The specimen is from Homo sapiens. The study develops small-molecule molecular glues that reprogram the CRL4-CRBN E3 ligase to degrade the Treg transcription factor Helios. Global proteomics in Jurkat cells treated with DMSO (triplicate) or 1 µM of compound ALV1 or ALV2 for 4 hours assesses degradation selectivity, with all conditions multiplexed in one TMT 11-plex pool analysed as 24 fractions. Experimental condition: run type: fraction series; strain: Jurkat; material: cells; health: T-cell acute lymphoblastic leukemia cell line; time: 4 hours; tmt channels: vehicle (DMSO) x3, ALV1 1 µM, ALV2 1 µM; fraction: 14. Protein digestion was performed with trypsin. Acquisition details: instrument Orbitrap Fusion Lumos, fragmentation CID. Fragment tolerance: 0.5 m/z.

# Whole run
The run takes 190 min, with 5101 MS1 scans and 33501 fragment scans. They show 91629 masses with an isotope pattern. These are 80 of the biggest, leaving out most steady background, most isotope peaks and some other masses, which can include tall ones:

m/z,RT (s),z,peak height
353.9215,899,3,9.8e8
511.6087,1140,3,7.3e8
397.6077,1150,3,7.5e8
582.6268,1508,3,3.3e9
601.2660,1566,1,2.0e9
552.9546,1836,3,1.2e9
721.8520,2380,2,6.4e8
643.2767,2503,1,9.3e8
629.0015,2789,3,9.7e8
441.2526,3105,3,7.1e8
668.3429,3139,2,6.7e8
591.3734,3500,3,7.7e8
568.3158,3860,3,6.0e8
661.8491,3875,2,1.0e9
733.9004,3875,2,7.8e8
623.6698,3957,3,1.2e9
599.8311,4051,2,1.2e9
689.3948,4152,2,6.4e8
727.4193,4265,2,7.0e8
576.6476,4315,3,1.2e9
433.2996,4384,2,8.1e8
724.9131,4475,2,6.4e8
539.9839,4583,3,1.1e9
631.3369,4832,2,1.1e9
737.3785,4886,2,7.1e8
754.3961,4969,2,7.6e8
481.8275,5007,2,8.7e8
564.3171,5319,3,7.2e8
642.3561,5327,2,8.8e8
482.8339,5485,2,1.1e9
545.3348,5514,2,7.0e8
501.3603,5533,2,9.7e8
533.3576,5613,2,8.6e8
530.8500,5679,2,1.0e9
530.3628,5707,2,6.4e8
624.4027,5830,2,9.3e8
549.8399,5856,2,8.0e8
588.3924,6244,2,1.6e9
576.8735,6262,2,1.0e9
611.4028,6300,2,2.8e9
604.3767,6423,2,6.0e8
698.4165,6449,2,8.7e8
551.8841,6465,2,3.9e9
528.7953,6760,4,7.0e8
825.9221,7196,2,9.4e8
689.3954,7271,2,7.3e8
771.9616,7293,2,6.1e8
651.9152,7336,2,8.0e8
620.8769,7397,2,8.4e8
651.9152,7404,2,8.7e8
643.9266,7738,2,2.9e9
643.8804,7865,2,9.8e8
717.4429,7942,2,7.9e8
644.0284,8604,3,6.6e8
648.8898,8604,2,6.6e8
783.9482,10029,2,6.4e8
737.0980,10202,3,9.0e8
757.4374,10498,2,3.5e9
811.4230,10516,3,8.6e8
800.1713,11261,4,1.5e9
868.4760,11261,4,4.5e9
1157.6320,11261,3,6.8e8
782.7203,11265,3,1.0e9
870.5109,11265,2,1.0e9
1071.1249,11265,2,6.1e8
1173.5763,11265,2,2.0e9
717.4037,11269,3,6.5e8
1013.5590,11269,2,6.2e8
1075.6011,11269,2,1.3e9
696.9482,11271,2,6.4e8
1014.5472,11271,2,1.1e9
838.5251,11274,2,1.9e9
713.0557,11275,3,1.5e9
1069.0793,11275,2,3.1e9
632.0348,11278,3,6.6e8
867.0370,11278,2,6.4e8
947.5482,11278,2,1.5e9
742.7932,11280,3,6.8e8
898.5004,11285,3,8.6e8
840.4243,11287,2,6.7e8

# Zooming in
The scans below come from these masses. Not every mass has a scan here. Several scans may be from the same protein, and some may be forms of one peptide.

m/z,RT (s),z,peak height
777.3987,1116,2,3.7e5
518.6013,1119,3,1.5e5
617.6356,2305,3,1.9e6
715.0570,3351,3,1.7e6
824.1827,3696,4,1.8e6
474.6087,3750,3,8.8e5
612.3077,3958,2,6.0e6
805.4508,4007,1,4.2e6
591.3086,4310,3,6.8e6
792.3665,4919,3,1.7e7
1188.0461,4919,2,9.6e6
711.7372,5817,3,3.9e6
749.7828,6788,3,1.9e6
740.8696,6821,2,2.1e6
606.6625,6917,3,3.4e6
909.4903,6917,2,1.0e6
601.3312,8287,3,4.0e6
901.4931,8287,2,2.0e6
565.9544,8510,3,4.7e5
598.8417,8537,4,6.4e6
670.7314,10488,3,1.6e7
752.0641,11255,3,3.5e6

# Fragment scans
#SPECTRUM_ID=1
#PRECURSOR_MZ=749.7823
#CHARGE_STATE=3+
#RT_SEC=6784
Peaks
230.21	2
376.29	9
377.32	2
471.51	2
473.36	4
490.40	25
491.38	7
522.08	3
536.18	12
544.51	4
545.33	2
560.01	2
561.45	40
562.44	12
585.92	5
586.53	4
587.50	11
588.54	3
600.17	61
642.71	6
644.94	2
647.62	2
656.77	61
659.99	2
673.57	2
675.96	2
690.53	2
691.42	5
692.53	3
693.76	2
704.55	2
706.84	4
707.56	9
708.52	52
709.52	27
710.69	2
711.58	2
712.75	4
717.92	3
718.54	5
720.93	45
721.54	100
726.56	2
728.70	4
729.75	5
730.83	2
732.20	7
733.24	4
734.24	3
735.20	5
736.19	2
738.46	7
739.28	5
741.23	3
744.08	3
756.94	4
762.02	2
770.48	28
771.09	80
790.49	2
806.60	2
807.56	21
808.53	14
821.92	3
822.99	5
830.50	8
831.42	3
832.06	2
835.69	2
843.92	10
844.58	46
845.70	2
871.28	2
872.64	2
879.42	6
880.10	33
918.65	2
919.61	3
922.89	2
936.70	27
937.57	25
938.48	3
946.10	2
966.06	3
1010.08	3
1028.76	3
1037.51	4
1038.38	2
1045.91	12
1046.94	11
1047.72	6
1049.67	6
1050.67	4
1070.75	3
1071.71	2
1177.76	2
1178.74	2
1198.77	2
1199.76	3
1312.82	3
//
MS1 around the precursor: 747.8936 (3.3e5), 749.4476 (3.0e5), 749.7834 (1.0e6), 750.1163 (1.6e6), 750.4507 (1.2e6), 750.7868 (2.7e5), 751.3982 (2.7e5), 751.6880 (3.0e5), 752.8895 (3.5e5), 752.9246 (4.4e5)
Top hit: (+229.16)-K(+229.16)PVTGEQIEVFANK(+229.16), secure, 99%
From: THO complex subunit 1 (THOC1, Q96FV9)
Assignments:
m/z 376.29: y(1)+
m/z 377.32: y(1)+ M+1
m/z 473.36: y(2)-NH3+
m/z 490.40: y(2)+
m/z 491.38: y(2)+ M+1
m/z 536.18: b(6)++
m/z 561.45: y(3)+
m/z 562.44: y(3)+ M+1
m/z 587.50: b(1)+
m/z 588.54: b(1)+ M+1
m/z 600.17: b(7)++
m/z 656.77: b(8)++
m/z 691.42: y(4)-NH3+
m/z 708.52: y(4)+
m/z 709.52: y(4)+ M+1
m/z 720.93: b(9)++
m/z 770.48: b(10)++
m/z 790.49: y(5)-NH3+
m/z 807.56: y(5)+
m/z 843.92: b(11)++
m/z 919.61: y(6)-NH3+
m/z 936.70: y(6)+ or b(13)++
m/z 1049.67: y(7)+
m/z 1050.67: y(7)+ M+1
m/z 1070.75: b(6)+
m/z 1071.71: b(6)+ M+1
m/z 1177.76: y(8)+
m/z 1198.77: b(7)+

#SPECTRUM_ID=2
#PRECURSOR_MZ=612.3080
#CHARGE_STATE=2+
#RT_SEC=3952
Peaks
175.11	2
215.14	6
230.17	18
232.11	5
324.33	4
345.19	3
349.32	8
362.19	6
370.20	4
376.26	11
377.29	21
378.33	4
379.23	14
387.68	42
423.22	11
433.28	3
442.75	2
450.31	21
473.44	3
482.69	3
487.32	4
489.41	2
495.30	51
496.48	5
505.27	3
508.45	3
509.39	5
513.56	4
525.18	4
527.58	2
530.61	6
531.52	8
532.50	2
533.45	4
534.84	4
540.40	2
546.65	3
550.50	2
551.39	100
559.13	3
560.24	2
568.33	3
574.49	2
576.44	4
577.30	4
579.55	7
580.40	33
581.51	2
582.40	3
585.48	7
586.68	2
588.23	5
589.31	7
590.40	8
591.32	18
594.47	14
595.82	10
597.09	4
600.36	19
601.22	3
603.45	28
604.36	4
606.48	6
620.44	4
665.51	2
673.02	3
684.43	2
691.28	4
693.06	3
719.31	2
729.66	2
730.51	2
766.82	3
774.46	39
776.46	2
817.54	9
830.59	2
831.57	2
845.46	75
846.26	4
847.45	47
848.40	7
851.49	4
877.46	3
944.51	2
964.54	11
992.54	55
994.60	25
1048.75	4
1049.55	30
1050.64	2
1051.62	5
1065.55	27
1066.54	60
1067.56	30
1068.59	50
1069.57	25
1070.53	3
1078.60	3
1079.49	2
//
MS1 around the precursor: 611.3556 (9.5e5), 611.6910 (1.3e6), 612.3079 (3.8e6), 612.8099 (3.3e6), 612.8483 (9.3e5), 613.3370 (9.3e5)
Top hit: no confident match

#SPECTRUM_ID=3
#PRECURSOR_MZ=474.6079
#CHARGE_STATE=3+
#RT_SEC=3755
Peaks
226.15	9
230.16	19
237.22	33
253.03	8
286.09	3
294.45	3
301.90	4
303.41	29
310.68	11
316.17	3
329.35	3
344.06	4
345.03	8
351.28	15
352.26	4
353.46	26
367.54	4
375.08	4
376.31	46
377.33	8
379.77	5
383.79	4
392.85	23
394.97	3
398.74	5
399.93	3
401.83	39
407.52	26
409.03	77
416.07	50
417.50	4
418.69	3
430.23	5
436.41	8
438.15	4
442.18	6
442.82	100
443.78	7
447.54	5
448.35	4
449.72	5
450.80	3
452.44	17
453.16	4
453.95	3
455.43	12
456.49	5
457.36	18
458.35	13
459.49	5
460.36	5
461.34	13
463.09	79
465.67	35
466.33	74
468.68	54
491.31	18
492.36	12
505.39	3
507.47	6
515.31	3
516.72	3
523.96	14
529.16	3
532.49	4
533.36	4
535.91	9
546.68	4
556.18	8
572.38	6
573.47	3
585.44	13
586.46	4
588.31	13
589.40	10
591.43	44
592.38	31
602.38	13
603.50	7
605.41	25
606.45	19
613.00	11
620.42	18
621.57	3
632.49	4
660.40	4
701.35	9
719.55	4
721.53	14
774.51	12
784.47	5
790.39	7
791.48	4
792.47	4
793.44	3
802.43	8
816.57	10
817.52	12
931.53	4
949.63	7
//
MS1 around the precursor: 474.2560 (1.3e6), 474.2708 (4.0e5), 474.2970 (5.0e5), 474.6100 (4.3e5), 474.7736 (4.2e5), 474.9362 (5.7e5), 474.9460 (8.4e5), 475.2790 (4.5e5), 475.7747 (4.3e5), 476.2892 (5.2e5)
Top hit: DHVLHVTFPK(+229.16), secure, 99%
From: Poly(A)-specific ribonuclease PARN (PARN, O95453)
Assignments:
m/z 237.22: y(2)++
m/z 253.03: b(2)+
m/z 351.28: b(6)++
m/z 376.31: y(1)+
m/z 377.33: y(1)+ M+1
m/z 392.85: b(7)-H2O++
m/z 401.83: b(7)++
m/z 455.43: y(2)-H2O+
m/z 466.33: b(8)-H2O++
m/z 468.68: precursor-H2O+++
m/z 523.96: b(9)++
m/z 535.91: y(7)++
m/z 585.44: y(8)++
m/z 602.38: b(5)+
m/z 620.42: y(3)+
m/z 621.57: y(3)+ M+1
m/z 701.35: b(6)+
m/z 721.53: y(4)+
m/z 802.43: b(7)+
m/z 949.63: b(8)+

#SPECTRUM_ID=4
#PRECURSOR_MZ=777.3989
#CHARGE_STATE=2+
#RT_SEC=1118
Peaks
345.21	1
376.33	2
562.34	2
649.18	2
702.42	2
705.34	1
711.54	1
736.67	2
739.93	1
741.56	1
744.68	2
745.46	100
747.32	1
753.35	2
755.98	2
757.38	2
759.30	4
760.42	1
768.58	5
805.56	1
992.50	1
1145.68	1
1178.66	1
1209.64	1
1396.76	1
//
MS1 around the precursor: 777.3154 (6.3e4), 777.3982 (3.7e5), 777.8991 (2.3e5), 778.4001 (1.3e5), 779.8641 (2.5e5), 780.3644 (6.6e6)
Top hit: (+229.16)-DAGM(+15.99)ENESVK(+229.16), probable, 90%
From: Leucine zipper protein 1 (LUZP1, Q86V48)
Assignments:
m/z 345.21: b(1)+
m/z 376.33: y(1)+
m/z 562.34: y(3)+
m/z 768.58: precursor-H2O++
m/z 992.50: b(7)+

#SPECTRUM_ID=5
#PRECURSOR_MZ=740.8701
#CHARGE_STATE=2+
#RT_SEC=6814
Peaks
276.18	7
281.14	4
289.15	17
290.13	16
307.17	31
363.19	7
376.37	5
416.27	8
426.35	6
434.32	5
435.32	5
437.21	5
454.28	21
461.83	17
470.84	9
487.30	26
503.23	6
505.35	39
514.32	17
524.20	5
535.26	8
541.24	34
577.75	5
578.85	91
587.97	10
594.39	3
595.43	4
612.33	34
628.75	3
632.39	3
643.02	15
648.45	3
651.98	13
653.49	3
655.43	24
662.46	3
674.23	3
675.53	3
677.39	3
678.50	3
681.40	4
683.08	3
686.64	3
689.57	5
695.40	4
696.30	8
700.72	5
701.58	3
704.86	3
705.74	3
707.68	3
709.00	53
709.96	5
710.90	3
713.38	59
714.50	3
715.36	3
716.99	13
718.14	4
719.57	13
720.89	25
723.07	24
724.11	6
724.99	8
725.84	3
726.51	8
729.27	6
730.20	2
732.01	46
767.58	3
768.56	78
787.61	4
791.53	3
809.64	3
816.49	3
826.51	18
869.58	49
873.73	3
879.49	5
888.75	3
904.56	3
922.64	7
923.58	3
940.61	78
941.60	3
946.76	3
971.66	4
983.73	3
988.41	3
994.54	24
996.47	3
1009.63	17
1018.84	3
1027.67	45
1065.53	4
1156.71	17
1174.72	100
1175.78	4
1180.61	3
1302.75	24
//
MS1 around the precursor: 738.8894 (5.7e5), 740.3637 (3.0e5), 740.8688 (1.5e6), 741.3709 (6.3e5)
Top hit: (+229.16)-ADAPALTASFQC(+57.02), secure, 99%
From: Intermembrane lipid transfer protein VPS13C (VPS13C, Q709C8)
Assignments:
m/z 289.15: y(2)-H2O+
m/z 307.17: y(2)+
m/z 416.27: b(2)+
m/z 437.21: y(3)-NH3+
m/z 454.28: y(3)+
m/z 487.30: b(3)+
m/z 541.24: y(4)+
m/z 594.39: y(5)-H2O+
m/z 612.33: y(5)+
m/z 655.43: b(5)+
m/z 695.40: y(6)-H2O+
m/z 696.30: y(6)-NH3+
m/z 713.38: y(6)+
m/z 714.50: y(6)+ M+1
m/z 732.01: precursor-H2O++
m/z 768.56: b(6)+
m/z 826.51: y(7)+
m/z 869.58: b(7)+
m/z 879.49: y(8)-H2O+
m/z 922.64: b(8)-H2O+
m/z 923.58: b(8)-H2O+ M+1
m/z 940.61: b(8)+
m/z 941.60: b(8)+ M+1
m/z 994.54: y(9)+
m/z 1009.63: b(9)-H2O+
m/z 1027.67: b(9)+
m/z 1065.53: y(10)+
m/z 1156.71: b(10)-H2O+
m/z 1174.72: b(10)+
m/z 1175.78: b(10)+ M+1
m/z 1180.61: y(11)+
m/z 1302.75: b(11)+

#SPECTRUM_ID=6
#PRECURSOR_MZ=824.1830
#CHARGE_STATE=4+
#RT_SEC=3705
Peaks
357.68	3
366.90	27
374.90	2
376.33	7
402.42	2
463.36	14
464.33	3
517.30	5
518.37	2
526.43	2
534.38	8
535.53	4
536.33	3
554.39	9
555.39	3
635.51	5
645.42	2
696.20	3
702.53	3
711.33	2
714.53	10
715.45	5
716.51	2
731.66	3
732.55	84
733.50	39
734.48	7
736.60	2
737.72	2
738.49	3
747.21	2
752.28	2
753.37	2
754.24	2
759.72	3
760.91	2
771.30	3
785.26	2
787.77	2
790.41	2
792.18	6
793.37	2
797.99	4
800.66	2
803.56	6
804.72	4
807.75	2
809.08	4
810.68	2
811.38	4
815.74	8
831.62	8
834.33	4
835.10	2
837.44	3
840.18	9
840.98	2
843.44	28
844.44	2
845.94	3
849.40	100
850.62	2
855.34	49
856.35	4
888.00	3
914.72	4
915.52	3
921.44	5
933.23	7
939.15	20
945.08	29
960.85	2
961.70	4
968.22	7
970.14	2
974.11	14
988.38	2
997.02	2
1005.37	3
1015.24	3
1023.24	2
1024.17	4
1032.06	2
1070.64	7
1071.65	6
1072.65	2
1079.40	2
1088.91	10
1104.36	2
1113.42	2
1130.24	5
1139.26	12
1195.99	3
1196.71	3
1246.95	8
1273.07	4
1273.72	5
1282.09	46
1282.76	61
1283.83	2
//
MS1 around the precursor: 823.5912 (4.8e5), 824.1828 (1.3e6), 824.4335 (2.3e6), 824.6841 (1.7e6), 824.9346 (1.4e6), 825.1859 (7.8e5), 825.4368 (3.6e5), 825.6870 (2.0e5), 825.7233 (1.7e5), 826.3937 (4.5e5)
Top hit: NRPSVPPPPQPPGVHSAGDSSLTNTAPTASK(+229.16), secure, 99%
From: Rho GTPase-activating protein 17 (ARHGAP17, Q68EM7)
Assignments:
m/z 366.90: y(5)++
m/z 376.33: y(1)+
m/z 463.36: y(2)+
m/z 464.33: y(2)+ M+1
m/z 534.38: y(3)+
m/z 554.39: b(5)+
m/z 555.39: b(5)+ M+1
m/z 635.51: y(4)+
m/z 714.53: y(5)-H2O+
m/z 732.55: y(5)+
m/z 733.50: y(5)+ M+1
m/z 803.56: y(6)+
m/z 849.40: y(24)+++ or b(17)-H2O++
m/z 1070.64: b(10)+
m/z 1071.65: b(10)+ M+1
m/z 1273.72: y(24)++
m/z 1282.09: b(26)++

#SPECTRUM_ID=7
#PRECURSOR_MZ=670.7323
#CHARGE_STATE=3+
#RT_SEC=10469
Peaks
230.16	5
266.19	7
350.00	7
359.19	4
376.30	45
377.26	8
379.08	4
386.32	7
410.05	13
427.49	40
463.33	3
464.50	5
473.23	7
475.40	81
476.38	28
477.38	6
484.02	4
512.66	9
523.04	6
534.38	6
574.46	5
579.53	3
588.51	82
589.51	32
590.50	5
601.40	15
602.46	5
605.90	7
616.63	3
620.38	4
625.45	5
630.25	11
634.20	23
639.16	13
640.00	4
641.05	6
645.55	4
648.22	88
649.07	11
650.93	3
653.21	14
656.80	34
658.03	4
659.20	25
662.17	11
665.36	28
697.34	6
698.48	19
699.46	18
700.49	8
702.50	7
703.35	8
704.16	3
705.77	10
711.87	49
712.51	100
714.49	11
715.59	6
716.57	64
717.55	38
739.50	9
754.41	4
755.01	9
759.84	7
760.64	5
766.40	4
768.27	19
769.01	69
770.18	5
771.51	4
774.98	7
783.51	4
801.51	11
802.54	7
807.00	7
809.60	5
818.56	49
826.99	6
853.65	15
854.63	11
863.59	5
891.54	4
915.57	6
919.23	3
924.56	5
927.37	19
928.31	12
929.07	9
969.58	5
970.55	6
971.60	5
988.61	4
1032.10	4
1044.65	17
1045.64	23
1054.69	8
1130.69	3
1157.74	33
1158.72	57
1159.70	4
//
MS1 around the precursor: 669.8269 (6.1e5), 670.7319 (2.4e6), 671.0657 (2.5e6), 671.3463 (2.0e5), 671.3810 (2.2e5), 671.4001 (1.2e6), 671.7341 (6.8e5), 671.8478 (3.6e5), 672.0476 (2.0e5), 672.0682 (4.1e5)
Top hit: (+229.16)-ELEISWGLHQIVK(+229.16), secure, 99%
From: N-terminal kinase-like protein (SCYL1, Q96KG9)
Assignments:
m/z 376.30: y(1)+
m/z 377.26: y(1)+ M+1
m/z 427.49: y(5)++
m/z 475.40: y(2)+
m/z 476.38: y(2)+ M+1
m/z 484.02: y(6)++
m/z 512.66: y(7)++
m/z 588.51: y(3)+
m/z 589.51: y(3)+ M+1
m/z 601.40: b(3)+
m/z 602.46: b(3)+ M+1
m/z 639.16: b(9)-H2O++
m/z 648.22: b(9)++
m/z 698.48: y(4)-H2O+
m/z 705.77: y(10)++
m/z 711.87: b(10)++
m/z 714.49: b(4)+
m/z 715.59: b(4)+ M+1
m/z 716.57: y(4)+
m/z 717.55: y(4)+ M+1
m/z 783.51: b(5)-H2O+
m/z 801.51: b(5)+
m/z 802.54: b(5)+ M+1
m/z 853.65: y(5)+
m/z 969.58: b(6)-H2O+
m/z 1044.65: b(7)+
m/z 1157.74: b(8)+

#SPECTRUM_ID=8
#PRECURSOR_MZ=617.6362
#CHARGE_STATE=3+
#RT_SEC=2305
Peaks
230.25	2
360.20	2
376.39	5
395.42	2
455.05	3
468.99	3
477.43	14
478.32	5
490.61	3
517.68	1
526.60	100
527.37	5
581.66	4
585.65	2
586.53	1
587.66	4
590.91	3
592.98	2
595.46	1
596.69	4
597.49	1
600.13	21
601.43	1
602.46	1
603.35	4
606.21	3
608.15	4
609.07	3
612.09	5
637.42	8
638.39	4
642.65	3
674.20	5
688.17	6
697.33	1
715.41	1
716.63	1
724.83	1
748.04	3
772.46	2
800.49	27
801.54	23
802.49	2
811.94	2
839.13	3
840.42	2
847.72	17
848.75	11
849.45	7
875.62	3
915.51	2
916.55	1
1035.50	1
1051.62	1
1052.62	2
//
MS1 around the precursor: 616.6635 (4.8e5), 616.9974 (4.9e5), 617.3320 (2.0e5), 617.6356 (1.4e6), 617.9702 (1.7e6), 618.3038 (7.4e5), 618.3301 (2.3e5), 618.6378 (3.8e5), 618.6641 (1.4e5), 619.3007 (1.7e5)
Top hit: (+229.16)-REGC(+57.02)GFDYC(+57.02)TK(+229.16), secure, 99%
From: F-box only protein 5 (FBXO5, Q9UKT4)
Assignments:
m/z 376.39: y(1)+
m/z 468.99: b(6)++
m/z 477.43: y(2)+
m/z 478.32: y(2)+ M+1
m/z 526.60: b(7)++
m/z 637.42: y(3)+
m/z 638.39: y(3)+ M+1
m/z 772.46: b(5)-NH3+
m/z 800.49: y(4)+

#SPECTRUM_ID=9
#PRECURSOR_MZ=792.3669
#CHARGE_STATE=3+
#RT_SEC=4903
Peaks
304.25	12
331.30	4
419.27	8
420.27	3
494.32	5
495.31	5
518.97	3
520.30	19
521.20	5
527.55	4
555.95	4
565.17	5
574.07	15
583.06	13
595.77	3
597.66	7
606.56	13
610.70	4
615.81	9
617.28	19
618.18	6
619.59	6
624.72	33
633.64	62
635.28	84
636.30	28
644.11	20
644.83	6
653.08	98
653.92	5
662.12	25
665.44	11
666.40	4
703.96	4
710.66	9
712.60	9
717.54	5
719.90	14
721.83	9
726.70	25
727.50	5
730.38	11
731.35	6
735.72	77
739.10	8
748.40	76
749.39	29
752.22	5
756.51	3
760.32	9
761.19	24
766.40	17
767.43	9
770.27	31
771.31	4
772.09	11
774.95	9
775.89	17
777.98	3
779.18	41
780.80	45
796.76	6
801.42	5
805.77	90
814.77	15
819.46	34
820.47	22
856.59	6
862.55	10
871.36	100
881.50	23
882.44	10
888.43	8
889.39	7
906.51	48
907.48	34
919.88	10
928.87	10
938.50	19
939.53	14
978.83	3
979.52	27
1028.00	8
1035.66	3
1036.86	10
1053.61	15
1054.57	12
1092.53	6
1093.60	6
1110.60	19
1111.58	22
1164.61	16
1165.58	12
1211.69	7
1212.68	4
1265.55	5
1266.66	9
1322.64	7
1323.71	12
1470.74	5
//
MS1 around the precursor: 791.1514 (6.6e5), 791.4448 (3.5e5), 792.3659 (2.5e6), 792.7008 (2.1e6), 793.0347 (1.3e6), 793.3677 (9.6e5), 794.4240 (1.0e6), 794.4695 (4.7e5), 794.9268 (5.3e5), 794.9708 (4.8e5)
Top hit: (+229.16)-TYGNTDGPETGFSAIDTDER, secure, 99%
From: Cyclin-dependent kinase 12 (CDK12, Q9NYV4)
Assignments:
m/z 304.25: y(2)+
m/z 331.30: b(1)+
m/z 419.27: y(3)+
m/z 420.27: y(3)+ M+1
m/z 494.32: b(2)+
m/z 520.30: y(4)+
m/z 521.20: y(4)+ M+1
m/z 555.95: y(10)++
m/z 606.56: y(11)++
m/z 617.28: y(5)-H2O+
m/z 618.18: y(5)-H2O+ M+1
m/z 633.64: b(10)++
m/z 635.28: y(5)+
m/z 636.30: y(5)+ M+1
m/z 653.08: b(11)-H2O++
m/z 662.12: b(11)++ or y(12)-H2O++
m/z 665.44: b(4)+
m/z 666.40: b(4)+ M+1
m/z 730.38: y(6)-H2O+
m/z 735.72: b(12)++
m/z 748.40: y(6)+
m/z 766.40: b(5)+
m/z 767.43: b(5)+ M+1
m/z 779.18: b(13)++
m/z 801.42: y(7)-H2O+
m/z 805.77: y(15)++
m/z 814.77: b(14)++
m/z 819.46: y(7)+
m/z 820.47: y(7)+ M+1
m/z 871.36: b(15)++
m/z 881.50: b(6)+
m/z 882.44: b(6)+ M+1
m/z 888.43: y(8)-H2O+
m/z 906.51: y(8)+
m/z 907.48: y(8)+ M+1
m/z 938.50: b(7)+
m/z 939.53: b(7)+ M+1
m/z 1035.66: b(8)+
m/z 1036.86: b(18)++
m/z 1053.61: y(9)+
m/z 1054.57: y(9)+ M+1
m/z 1110.60: y(10)+
m/z 1164.61: b(9)+
m/z 1165.58: b(9)+ M+1
m/z 1211.69: y(11)+
m/z 1212.68: y(11)+ M+1
m/z 1265.55: b(10)+
m/z 1322.64: b(11)+

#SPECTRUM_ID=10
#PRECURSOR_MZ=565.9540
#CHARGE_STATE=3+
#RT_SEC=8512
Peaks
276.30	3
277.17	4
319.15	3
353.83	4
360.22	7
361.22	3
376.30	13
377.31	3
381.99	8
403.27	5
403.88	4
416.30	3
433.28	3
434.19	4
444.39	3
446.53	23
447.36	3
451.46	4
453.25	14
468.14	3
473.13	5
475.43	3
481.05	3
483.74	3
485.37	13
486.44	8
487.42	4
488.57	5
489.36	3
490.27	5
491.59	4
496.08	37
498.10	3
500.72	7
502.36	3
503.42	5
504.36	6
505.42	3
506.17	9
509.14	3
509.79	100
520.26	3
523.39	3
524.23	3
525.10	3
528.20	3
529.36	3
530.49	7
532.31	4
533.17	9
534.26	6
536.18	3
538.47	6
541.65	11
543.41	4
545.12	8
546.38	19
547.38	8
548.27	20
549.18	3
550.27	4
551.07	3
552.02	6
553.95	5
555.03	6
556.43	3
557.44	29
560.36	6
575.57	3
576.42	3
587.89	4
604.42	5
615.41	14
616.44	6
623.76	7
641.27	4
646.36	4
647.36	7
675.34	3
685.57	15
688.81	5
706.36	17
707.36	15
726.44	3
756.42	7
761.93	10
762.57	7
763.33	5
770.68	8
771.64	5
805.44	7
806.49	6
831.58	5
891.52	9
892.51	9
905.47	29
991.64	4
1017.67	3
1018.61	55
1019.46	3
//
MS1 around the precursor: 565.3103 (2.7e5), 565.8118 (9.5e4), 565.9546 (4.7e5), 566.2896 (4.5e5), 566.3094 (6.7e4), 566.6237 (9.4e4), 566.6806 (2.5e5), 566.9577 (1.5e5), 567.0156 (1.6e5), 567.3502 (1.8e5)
Top hit: (+229.16)-GTGGIFEVC(+57.02)WNAR, probable, 90%
From: F-box-like/WD repeat-containing protein TBL1X (TBL1X, O60907) (or a close relative)
Assignments:
m/z 381.99: b(6)++
m/z 446.53: b(7)++
m/z 496.08: b(8)++
m/z 502.36: b(4)+
m/z 541.65: y(8)++
m/z 546.38: y(4)+
m/z 547.38: y(4)+ M+1
m/z 615.41: b(5)+
m/z 616.44: b(5)+ M+1
m/z 706.36: y(5)+
m/z 762.57: b(6)+
m/z 805.44: y(6)+
m/z 891.52: b(7)+

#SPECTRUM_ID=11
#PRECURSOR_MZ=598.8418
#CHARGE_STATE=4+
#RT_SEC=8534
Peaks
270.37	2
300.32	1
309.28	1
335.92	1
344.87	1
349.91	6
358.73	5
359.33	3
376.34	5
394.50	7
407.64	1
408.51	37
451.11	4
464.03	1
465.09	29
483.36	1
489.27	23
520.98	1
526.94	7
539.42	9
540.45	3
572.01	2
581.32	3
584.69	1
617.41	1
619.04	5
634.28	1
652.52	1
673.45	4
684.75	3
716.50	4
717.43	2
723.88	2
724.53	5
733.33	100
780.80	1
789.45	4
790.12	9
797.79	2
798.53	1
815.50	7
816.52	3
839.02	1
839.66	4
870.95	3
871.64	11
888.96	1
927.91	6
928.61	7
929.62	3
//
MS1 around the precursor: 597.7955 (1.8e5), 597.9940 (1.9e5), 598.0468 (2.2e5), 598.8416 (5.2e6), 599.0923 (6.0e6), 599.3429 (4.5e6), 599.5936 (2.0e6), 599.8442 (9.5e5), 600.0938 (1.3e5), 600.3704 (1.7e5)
Top hit: (+229.16)-HYSVVLPTVSHSGFLYK(+229.16), secure, 99%
From: Arf-GAP with Rho-GAP domain, ANK repeat and PH domain-containing protein 1 (ARAP1, Q96P48)
Assignments:
m/z 358.73: b(4)++
m/z 376.34: y(1)+
m/z 408.51: b(5)++
m/z 465.09: b(6)++
m/z 489.27: y(11)+++
m/z 539.42: y(2)+
m/z 540.45: y(2)+ M+1
m/z 733.33: y(11)++
m/z 815.50: b(5)+
m/z 816.52: b(5)+ M+1
m/z 870.95: b(14)++
m/z 928.61: b(6)+
m/z 929.62: b(6)+ M+1

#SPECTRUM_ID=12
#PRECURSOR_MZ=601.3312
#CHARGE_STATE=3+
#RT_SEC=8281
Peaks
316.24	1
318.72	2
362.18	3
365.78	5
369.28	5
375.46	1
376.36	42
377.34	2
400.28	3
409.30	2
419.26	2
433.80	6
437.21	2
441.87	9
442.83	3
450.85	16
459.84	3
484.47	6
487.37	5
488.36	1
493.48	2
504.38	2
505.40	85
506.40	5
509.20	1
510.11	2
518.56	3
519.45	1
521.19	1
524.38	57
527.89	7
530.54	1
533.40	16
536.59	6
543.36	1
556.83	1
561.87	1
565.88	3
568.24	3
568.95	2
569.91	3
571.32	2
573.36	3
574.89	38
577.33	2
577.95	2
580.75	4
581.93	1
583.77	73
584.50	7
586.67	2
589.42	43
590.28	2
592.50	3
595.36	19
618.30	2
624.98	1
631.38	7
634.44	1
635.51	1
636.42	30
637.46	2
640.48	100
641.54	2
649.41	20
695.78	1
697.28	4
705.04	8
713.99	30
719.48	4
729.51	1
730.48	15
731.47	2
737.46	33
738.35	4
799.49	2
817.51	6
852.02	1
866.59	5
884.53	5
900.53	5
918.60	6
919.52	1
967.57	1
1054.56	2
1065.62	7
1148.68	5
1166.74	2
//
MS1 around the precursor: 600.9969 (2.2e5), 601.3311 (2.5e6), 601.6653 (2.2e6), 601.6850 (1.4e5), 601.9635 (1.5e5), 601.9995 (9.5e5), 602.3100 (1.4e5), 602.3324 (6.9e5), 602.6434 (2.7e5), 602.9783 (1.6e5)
Top hit: (+229.16)-SNSLVSTFTMEK(+229.16), secure, 99%
From: Pleckstrin homology domain-containing family A member 1 (PLEKHA1, Q9HB21)
Assignments:
m/z 318.72: y(3)++
m/z 369.28: y(4)++
m/z 376.36: y(1)+
m/z 377.34: y(1)+ M+1
m/z 400.28: b(6)-H2O++
m/z 450.85: b(7)-H2O++
m/z 459.84: b(7)++
m/z 487.37: y(2)-H2O+
m/z 488.36: y(2)-H2O+ M+1
m/z 493.48: y(6)++
m/z 505.40: y(2)+
m/z 506.40: y(2)+ M+1
m/z 524.38: b(8)-H2O++
m/z 533.40: b(8)++
m/z 574.89: b(9)-H2O++
m/z 583.77: b(9)++
m/z 595.36: precursor-H2O+++
m/z 631.38: b(4)+
m/z 636.42: y(3)+
m/z 637.46: y(3)+ M+1
m/z 640.48: b(10)-H2O++
m/z 649.41: b(10)++
m/z 705.04: b(11)-H2O++
m/z 713.99: b(11)++
m/z 719.48: y(4)-H2O+
m/z 730.48: b(5)+
m/z 731.47: b(5)+ M+1
m/z 737.46: y(4)+
m/z 738.35: y(4)+ M+1
m/z 817.51: b(6)+
m/z 866.59: y(5)-H2O+
m/z 884.53: y(5)+
m/z 900.53: b(7)-H2O+
m/z 918.60: b(7)+
m/z 919.52: b(7)+ M+1
m/z 1065.62: b(8)+
m/z 1148.68: b(9)-H2O+
m/z 1166.74: b(9)+

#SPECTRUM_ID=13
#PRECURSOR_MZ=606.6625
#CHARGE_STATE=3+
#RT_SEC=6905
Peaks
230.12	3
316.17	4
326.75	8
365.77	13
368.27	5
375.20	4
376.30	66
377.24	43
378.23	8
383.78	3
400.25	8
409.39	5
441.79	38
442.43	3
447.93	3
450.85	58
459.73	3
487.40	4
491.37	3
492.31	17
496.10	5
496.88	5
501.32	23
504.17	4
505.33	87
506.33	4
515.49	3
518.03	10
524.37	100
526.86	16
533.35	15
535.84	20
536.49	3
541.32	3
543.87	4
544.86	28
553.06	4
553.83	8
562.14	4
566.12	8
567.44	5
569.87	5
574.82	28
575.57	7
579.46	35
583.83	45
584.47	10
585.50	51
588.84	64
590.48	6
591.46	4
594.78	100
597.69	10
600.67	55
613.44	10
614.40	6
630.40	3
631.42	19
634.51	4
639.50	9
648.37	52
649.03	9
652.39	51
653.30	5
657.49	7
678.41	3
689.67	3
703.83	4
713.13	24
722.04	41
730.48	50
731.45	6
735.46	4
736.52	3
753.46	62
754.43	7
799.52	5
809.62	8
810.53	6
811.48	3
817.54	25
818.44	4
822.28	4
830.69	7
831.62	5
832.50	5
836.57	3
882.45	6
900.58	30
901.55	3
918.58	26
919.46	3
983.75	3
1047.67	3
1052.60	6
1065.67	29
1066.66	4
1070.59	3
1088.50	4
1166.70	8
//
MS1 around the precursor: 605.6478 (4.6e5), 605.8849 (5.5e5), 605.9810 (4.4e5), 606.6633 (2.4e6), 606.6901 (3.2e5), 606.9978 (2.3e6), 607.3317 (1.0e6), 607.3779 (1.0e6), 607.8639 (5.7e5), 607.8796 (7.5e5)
Relative to scan 12, the neutral mass is about 15.99 Da heavier. Shared peaks include scan 12's b(6)+, b(7)+, b(8)+, b(8)++, b(9)+, b(9)++, y(1)+ and y(2)+. Shifted by that mass, divided by the ion's charge: scan 12's b(11)++ to 722.04, y(3)+ to 652.39, y(4)+ to 753.46.
Top hit: (+229.16)-SNSLVSTFTM(+15.99)EK(+229.16), secure, 99%
From: Pleckstrin homology domain-containing family A member 1 (PLEKHA1, Q9HB21)
Assignments:
m/z 365.77: b(5)++
m/z 376.30: y(1)+
m/z 450.85: b(7)-H2O++ or y(5)++
m/z 487.40: y(2)-H2O+
m/z 492.31: y(6)-H2O++
m/z 501.32: y(6)++ or b(3)-NH3+
m/z 505.33: y(2)+
m/z 506.33: y(2)+ M+1
m/z 524.37: b(8)-H2O++
m/z 533.35: b(8)++
m/z 535.84: y(7)-H2O++
m/z 544.86: y(7)++
m/z 574.82: b(9)-H2O++
m/z 583.83: b(9)++
m/z 594.78: y(8)++
m/z 600.67: precursor-H2O+++
m/z 613.44: b(4)-H2O+
m/z 631.42: b(4)+
m/z 648.37: b(10)-H2O++
m/z 652.39: y(3)+
m/z 653.30: y(3)+ M+1
m/z 713.13: b(11)-H2O++
m/z 722.04: b(11)++
m/z 730.48: b(5)+
m/z 731.45: b(5)+ M+1
m/z 735.46: y(4)-H2O+
m/z 753.46: y(4)+
m/z 754.43: y(4)+ M+1
m/z 799.52: b(6)-H2O+
m/z 817.54: b(6)+
m/z 818.44: b(6)+ M+1
m/z 900.58: y(5)+ or b(7)-H2O+
m/z 918.58: b(7)+
m/z 919.46: b(7)+ M+1
m/z 1065.67: b(8)+
m/z 1066.66: b(8)+ M+1
m/z 1088.50: y(7)+
m/z 1166.70: b(9)+

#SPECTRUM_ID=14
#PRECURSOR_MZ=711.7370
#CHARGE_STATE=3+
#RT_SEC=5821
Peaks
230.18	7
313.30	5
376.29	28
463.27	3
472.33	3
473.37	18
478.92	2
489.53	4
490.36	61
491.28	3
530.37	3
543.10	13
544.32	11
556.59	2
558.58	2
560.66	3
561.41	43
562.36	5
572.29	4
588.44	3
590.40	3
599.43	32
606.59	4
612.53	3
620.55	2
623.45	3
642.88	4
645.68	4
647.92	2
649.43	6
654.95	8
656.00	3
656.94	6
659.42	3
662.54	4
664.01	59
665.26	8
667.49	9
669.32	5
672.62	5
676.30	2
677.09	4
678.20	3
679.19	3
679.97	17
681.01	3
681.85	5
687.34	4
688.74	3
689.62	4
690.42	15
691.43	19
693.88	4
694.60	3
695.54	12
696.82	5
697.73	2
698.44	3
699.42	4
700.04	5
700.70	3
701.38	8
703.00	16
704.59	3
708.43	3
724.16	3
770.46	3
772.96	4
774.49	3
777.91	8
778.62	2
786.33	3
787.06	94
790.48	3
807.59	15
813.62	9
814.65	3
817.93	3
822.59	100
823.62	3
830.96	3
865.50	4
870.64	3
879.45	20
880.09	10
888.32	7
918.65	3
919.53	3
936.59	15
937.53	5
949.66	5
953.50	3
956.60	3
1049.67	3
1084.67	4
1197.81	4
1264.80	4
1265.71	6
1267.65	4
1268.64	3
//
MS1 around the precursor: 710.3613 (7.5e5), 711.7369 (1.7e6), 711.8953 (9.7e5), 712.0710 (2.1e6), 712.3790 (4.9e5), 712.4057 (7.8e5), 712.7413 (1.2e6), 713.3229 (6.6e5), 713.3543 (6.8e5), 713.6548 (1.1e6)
Against scan 1, the neutral mass is about 114.14 Da lighter. The peaks in common include that scan's y(1)+, y(2)+, y(3)+, y(4)+, y(5)+ and y(7)+. Moved by the same mass, divided by the ion's charge: that scan's b(1)+ to 473.37 (b(2)+ here), b(6)+ to 956.60 (b(7)+ here), b(7)+ to 1084.67 (b(8)+ here), b(7)++ to 543.10 (b(8)++ here), b(8)++ to 599.43 (b(9)++ here).
Top hit: DK(+229.16)PVTGEQIEVFANK(+229.16), probable, 95%
From: THO complex subunit 1 (THOC1, Q96FV9)
Assignments:
m/z 376.29: y(1)+
m/z 472.33: y(2)-H2O+
m/z 473.37: b(2)+
m/z 490.36: y(2)+
m/z 491.28: y(2)+ M+1
m/z 543.10: b(8)++
m/z 561.41: y(3)+
m/z 562.36: y(3)+ M+1
m/z 599.43: b(9)++
m/z 664.01: b(10)++
m/z 690.42: y(4)-H2O+
m/z 691.43: y(4)-NH3+
m/z 708.43: y(4)+
m/z 770.46: b(5)+
m/z 777.91: b(12)-H2O++
m/z 787.06: b(12)++
m/z 790.48: y(5)-NH3+
m/z 807.59: y(5)+
m/z 813.62: b(13)-H2O++
m/z 822.59: b(13)++
m/z 830.96: y(13)++
m/z 879.45: b(14)++
m/z 919.53: y(6)-NH3+
m/z 936.59: y(6)+
m/z 937.53: y(6)+ M+1
m/z 956.60: b(7)+
m/z 1049.67: y(7)+
m/z 1084.67: b(8)+
m/z 1197.81: b(9)+

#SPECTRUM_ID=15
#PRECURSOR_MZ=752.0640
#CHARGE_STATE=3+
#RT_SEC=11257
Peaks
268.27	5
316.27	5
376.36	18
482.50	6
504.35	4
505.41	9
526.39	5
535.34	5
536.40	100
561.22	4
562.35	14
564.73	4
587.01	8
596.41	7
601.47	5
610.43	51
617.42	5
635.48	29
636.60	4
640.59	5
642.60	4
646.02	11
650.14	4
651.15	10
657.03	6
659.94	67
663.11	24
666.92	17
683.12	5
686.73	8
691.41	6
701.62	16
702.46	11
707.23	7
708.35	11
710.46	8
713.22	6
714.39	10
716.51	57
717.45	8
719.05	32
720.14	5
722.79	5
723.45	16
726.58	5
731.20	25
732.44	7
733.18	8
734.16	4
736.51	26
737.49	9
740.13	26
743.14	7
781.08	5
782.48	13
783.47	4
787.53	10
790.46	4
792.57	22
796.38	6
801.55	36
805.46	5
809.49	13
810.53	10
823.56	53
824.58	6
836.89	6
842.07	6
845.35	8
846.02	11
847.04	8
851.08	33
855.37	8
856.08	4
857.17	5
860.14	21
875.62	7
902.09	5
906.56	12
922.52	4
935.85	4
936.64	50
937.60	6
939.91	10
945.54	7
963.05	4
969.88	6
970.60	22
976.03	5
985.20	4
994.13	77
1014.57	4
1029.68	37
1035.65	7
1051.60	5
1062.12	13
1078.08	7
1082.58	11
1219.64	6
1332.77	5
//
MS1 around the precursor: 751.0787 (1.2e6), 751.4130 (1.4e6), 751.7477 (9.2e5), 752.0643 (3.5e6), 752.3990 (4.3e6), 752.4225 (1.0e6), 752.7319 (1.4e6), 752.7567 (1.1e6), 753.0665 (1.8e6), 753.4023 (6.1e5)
Top hit: VPAPSIEDIC(+57.02)HVLSTVC(+57.02)K(+229.16), secure, 99%
From: Replication factor C subunit 3 (RFC3, P40938)
Assignments:
m/z 268.27: b(3)+
m/z 376.36: y(1)+
m/z 536.40: y(2)+
m/z 610.43: b(11)++
m/z 617.42: y(3)-H2O+
m/z 635.48: y(3)+
m/z 636.60: y(3)+ M+1
m/z 651.15: b(12)-H2O++
m/z 659.94: b(12)++
m/z 663.11: y(15)+++
m/z 666.92: y(9)++
m/z 716.51: b(13)++
m/z 719.05: y(17)+++
m/z 723.45: y(10)++
m/z 736.51: y(4)+
m/z 737.49: y(4)+ M+1
m/z 781.08: y(11)++
m/z 801.55: b(15)-H2O++
m/z 809.49: b(8)+
m/z 823.56: y(5)+
m/z 824.58: y(5)+ M+1
m/z 851.08: b(16)-H2O++
m/z 860.14: b(16)++
m/z 902.09: y(13)++
m/z 922.52: b(9)+
m/z 936.64: y(6)+
m/z 937.60: y(6)+ M+1
m/z 939.91: b(17)++
m/z 945.54: y(14)++
m/z 994.13: y(15)++
m/z 1029.68: y(16)++
m/z 1035.65: y(7)+
m/z 1082.58: b(10)+
m/z 1219.64: b(11)+
m/z 1332.77: y(9)+

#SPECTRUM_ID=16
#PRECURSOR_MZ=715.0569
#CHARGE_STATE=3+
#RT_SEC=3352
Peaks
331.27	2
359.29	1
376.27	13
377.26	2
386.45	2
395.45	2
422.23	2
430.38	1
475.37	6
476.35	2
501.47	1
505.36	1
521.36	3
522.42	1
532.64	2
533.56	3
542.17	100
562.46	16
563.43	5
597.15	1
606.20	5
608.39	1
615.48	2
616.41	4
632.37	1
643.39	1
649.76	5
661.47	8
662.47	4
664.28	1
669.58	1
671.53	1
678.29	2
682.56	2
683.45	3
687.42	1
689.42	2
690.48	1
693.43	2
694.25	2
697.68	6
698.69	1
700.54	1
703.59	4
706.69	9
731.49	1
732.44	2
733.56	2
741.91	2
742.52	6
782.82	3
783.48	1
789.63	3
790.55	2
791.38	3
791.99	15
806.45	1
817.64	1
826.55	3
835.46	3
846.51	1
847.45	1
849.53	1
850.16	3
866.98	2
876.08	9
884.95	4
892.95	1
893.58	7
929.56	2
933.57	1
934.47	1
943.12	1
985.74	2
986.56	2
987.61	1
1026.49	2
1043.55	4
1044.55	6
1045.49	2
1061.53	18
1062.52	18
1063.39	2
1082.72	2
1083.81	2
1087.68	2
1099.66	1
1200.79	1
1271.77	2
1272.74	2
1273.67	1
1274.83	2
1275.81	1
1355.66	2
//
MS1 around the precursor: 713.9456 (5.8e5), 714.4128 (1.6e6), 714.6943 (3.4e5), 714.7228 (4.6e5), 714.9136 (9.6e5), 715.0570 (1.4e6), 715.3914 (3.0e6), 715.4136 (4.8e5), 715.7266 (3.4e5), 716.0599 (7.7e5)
Top hit: TSAVSSQANSQPPVQVSVK(+229.16), secure, 99%
From: Cyclin-dependent kinase 12 (CDK12, Q9NYV4)
Assignments:
m/z 376.27: y(1)+
m/z 377.26: y(1)+ M+1
m/z 475.37: y(2)+
m/z 476.35: y(2)+ M+1
m/z 542.17: y(8)++
m/z 562.46: y(3)+
m/z 563.43: y(3)+ M+1
m/z 706.69: y(11)++
m/z 789.63: y(5)+
m/z 790.55: y(5)+ M+1
m/z 791.38: b(16)++
m/z 1043.55: b(11)-H2O+
m/z 1044.55: b(11)-NH3+
m/z 1045.49: b(11)-NH3+ M+1
m/z 1061.53: b(11)+

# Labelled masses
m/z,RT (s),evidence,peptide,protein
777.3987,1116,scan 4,(+229.16)-DAGM(+15.99)ENESVK(+229.16),LUZP1
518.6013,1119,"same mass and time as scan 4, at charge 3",(+229.16)-DAGM(+15.99)ENESVK(+229.16),LUZP1
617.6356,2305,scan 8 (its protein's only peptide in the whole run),(+229.16)-REGC(+57.02)GFDYC(+57.02)TK(+229.16),FBXO5 (rests on one peptide)
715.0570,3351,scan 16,TSAVSSQANSQPPVQVSVK(+229.16),CDK12
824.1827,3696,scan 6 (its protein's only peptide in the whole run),NRPSVPPPPQPPGVHSAGDSSLTNTAPTASK(+229.16),ARHGAP17 (rests on one peptide)
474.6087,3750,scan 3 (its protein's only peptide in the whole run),DHVLHVTFPK(+229.16),PARN (rests on one peptide)
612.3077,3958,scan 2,no label,-
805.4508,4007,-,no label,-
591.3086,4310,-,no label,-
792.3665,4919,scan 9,(+229.16)-TYGNTDGPETGFSAIDTDER,CDK12
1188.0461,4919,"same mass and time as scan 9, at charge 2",(+229.16)-TYGNTDGPETGFSAIDTDER,CDK12
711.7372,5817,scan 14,DK(+229.16)PVTGEQIEVFANK(+229.16),THOC1
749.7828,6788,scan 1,(+229.16)-K(+229.16)PVTGEQIEVFANK(+229.16),THOC1
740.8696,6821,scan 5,(+229.16)-ADAPALTASFQC(+57.02),VPS13C
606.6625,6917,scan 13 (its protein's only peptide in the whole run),(+229.16)-SNSLVSTFTM(+15.99)EK(+229.16),PLEKHA1 (rests on one peptide)
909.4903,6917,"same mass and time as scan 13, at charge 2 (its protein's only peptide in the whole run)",(+229.16)-SNSLVSTFTM(+15.99)EK(+229.16),PLEKHA1 (rests on one peptide)
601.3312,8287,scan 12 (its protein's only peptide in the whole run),(+229.16)-SNSLVSTFTMEK(+229.16),PLEKHA1 (rests on one peptide)
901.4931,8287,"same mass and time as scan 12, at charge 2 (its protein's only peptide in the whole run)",(+229.16)-SNSLVSTFTMEK(+229.16),PLEKHA1 (rests on one peptide)
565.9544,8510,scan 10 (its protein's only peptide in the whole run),(+229.16)-GTGGIFEVC(+57.02)WNAR,TBL1X (or a close relative) (rests on one peptide)
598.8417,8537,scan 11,(+229.16)-HYSVVLPTVSHSGFLYK(+229.16),ARAP1
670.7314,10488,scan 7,(+229.16)-ELEISWGLHQIVK(+229.16),SCYL1
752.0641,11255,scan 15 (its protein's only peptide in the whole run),VPAPSIEDIC(+57.02)HVLSTVC(+57.02)K(+229.16),RFC3 (rests on one peptide)

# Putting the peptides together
- Scans 1 and 14: 2 peptides of THO complex subunit 1 (THOC1, Q96FV9). These scans cover residues 566-580 of its 657 residues.
- Scans 9 and 16: 2 peptides of Cyclin-dependent kinase 12 (CDK12, Q9NYV4). These scans cover residues 592-610 and 1337-1356 of its 1490 residues.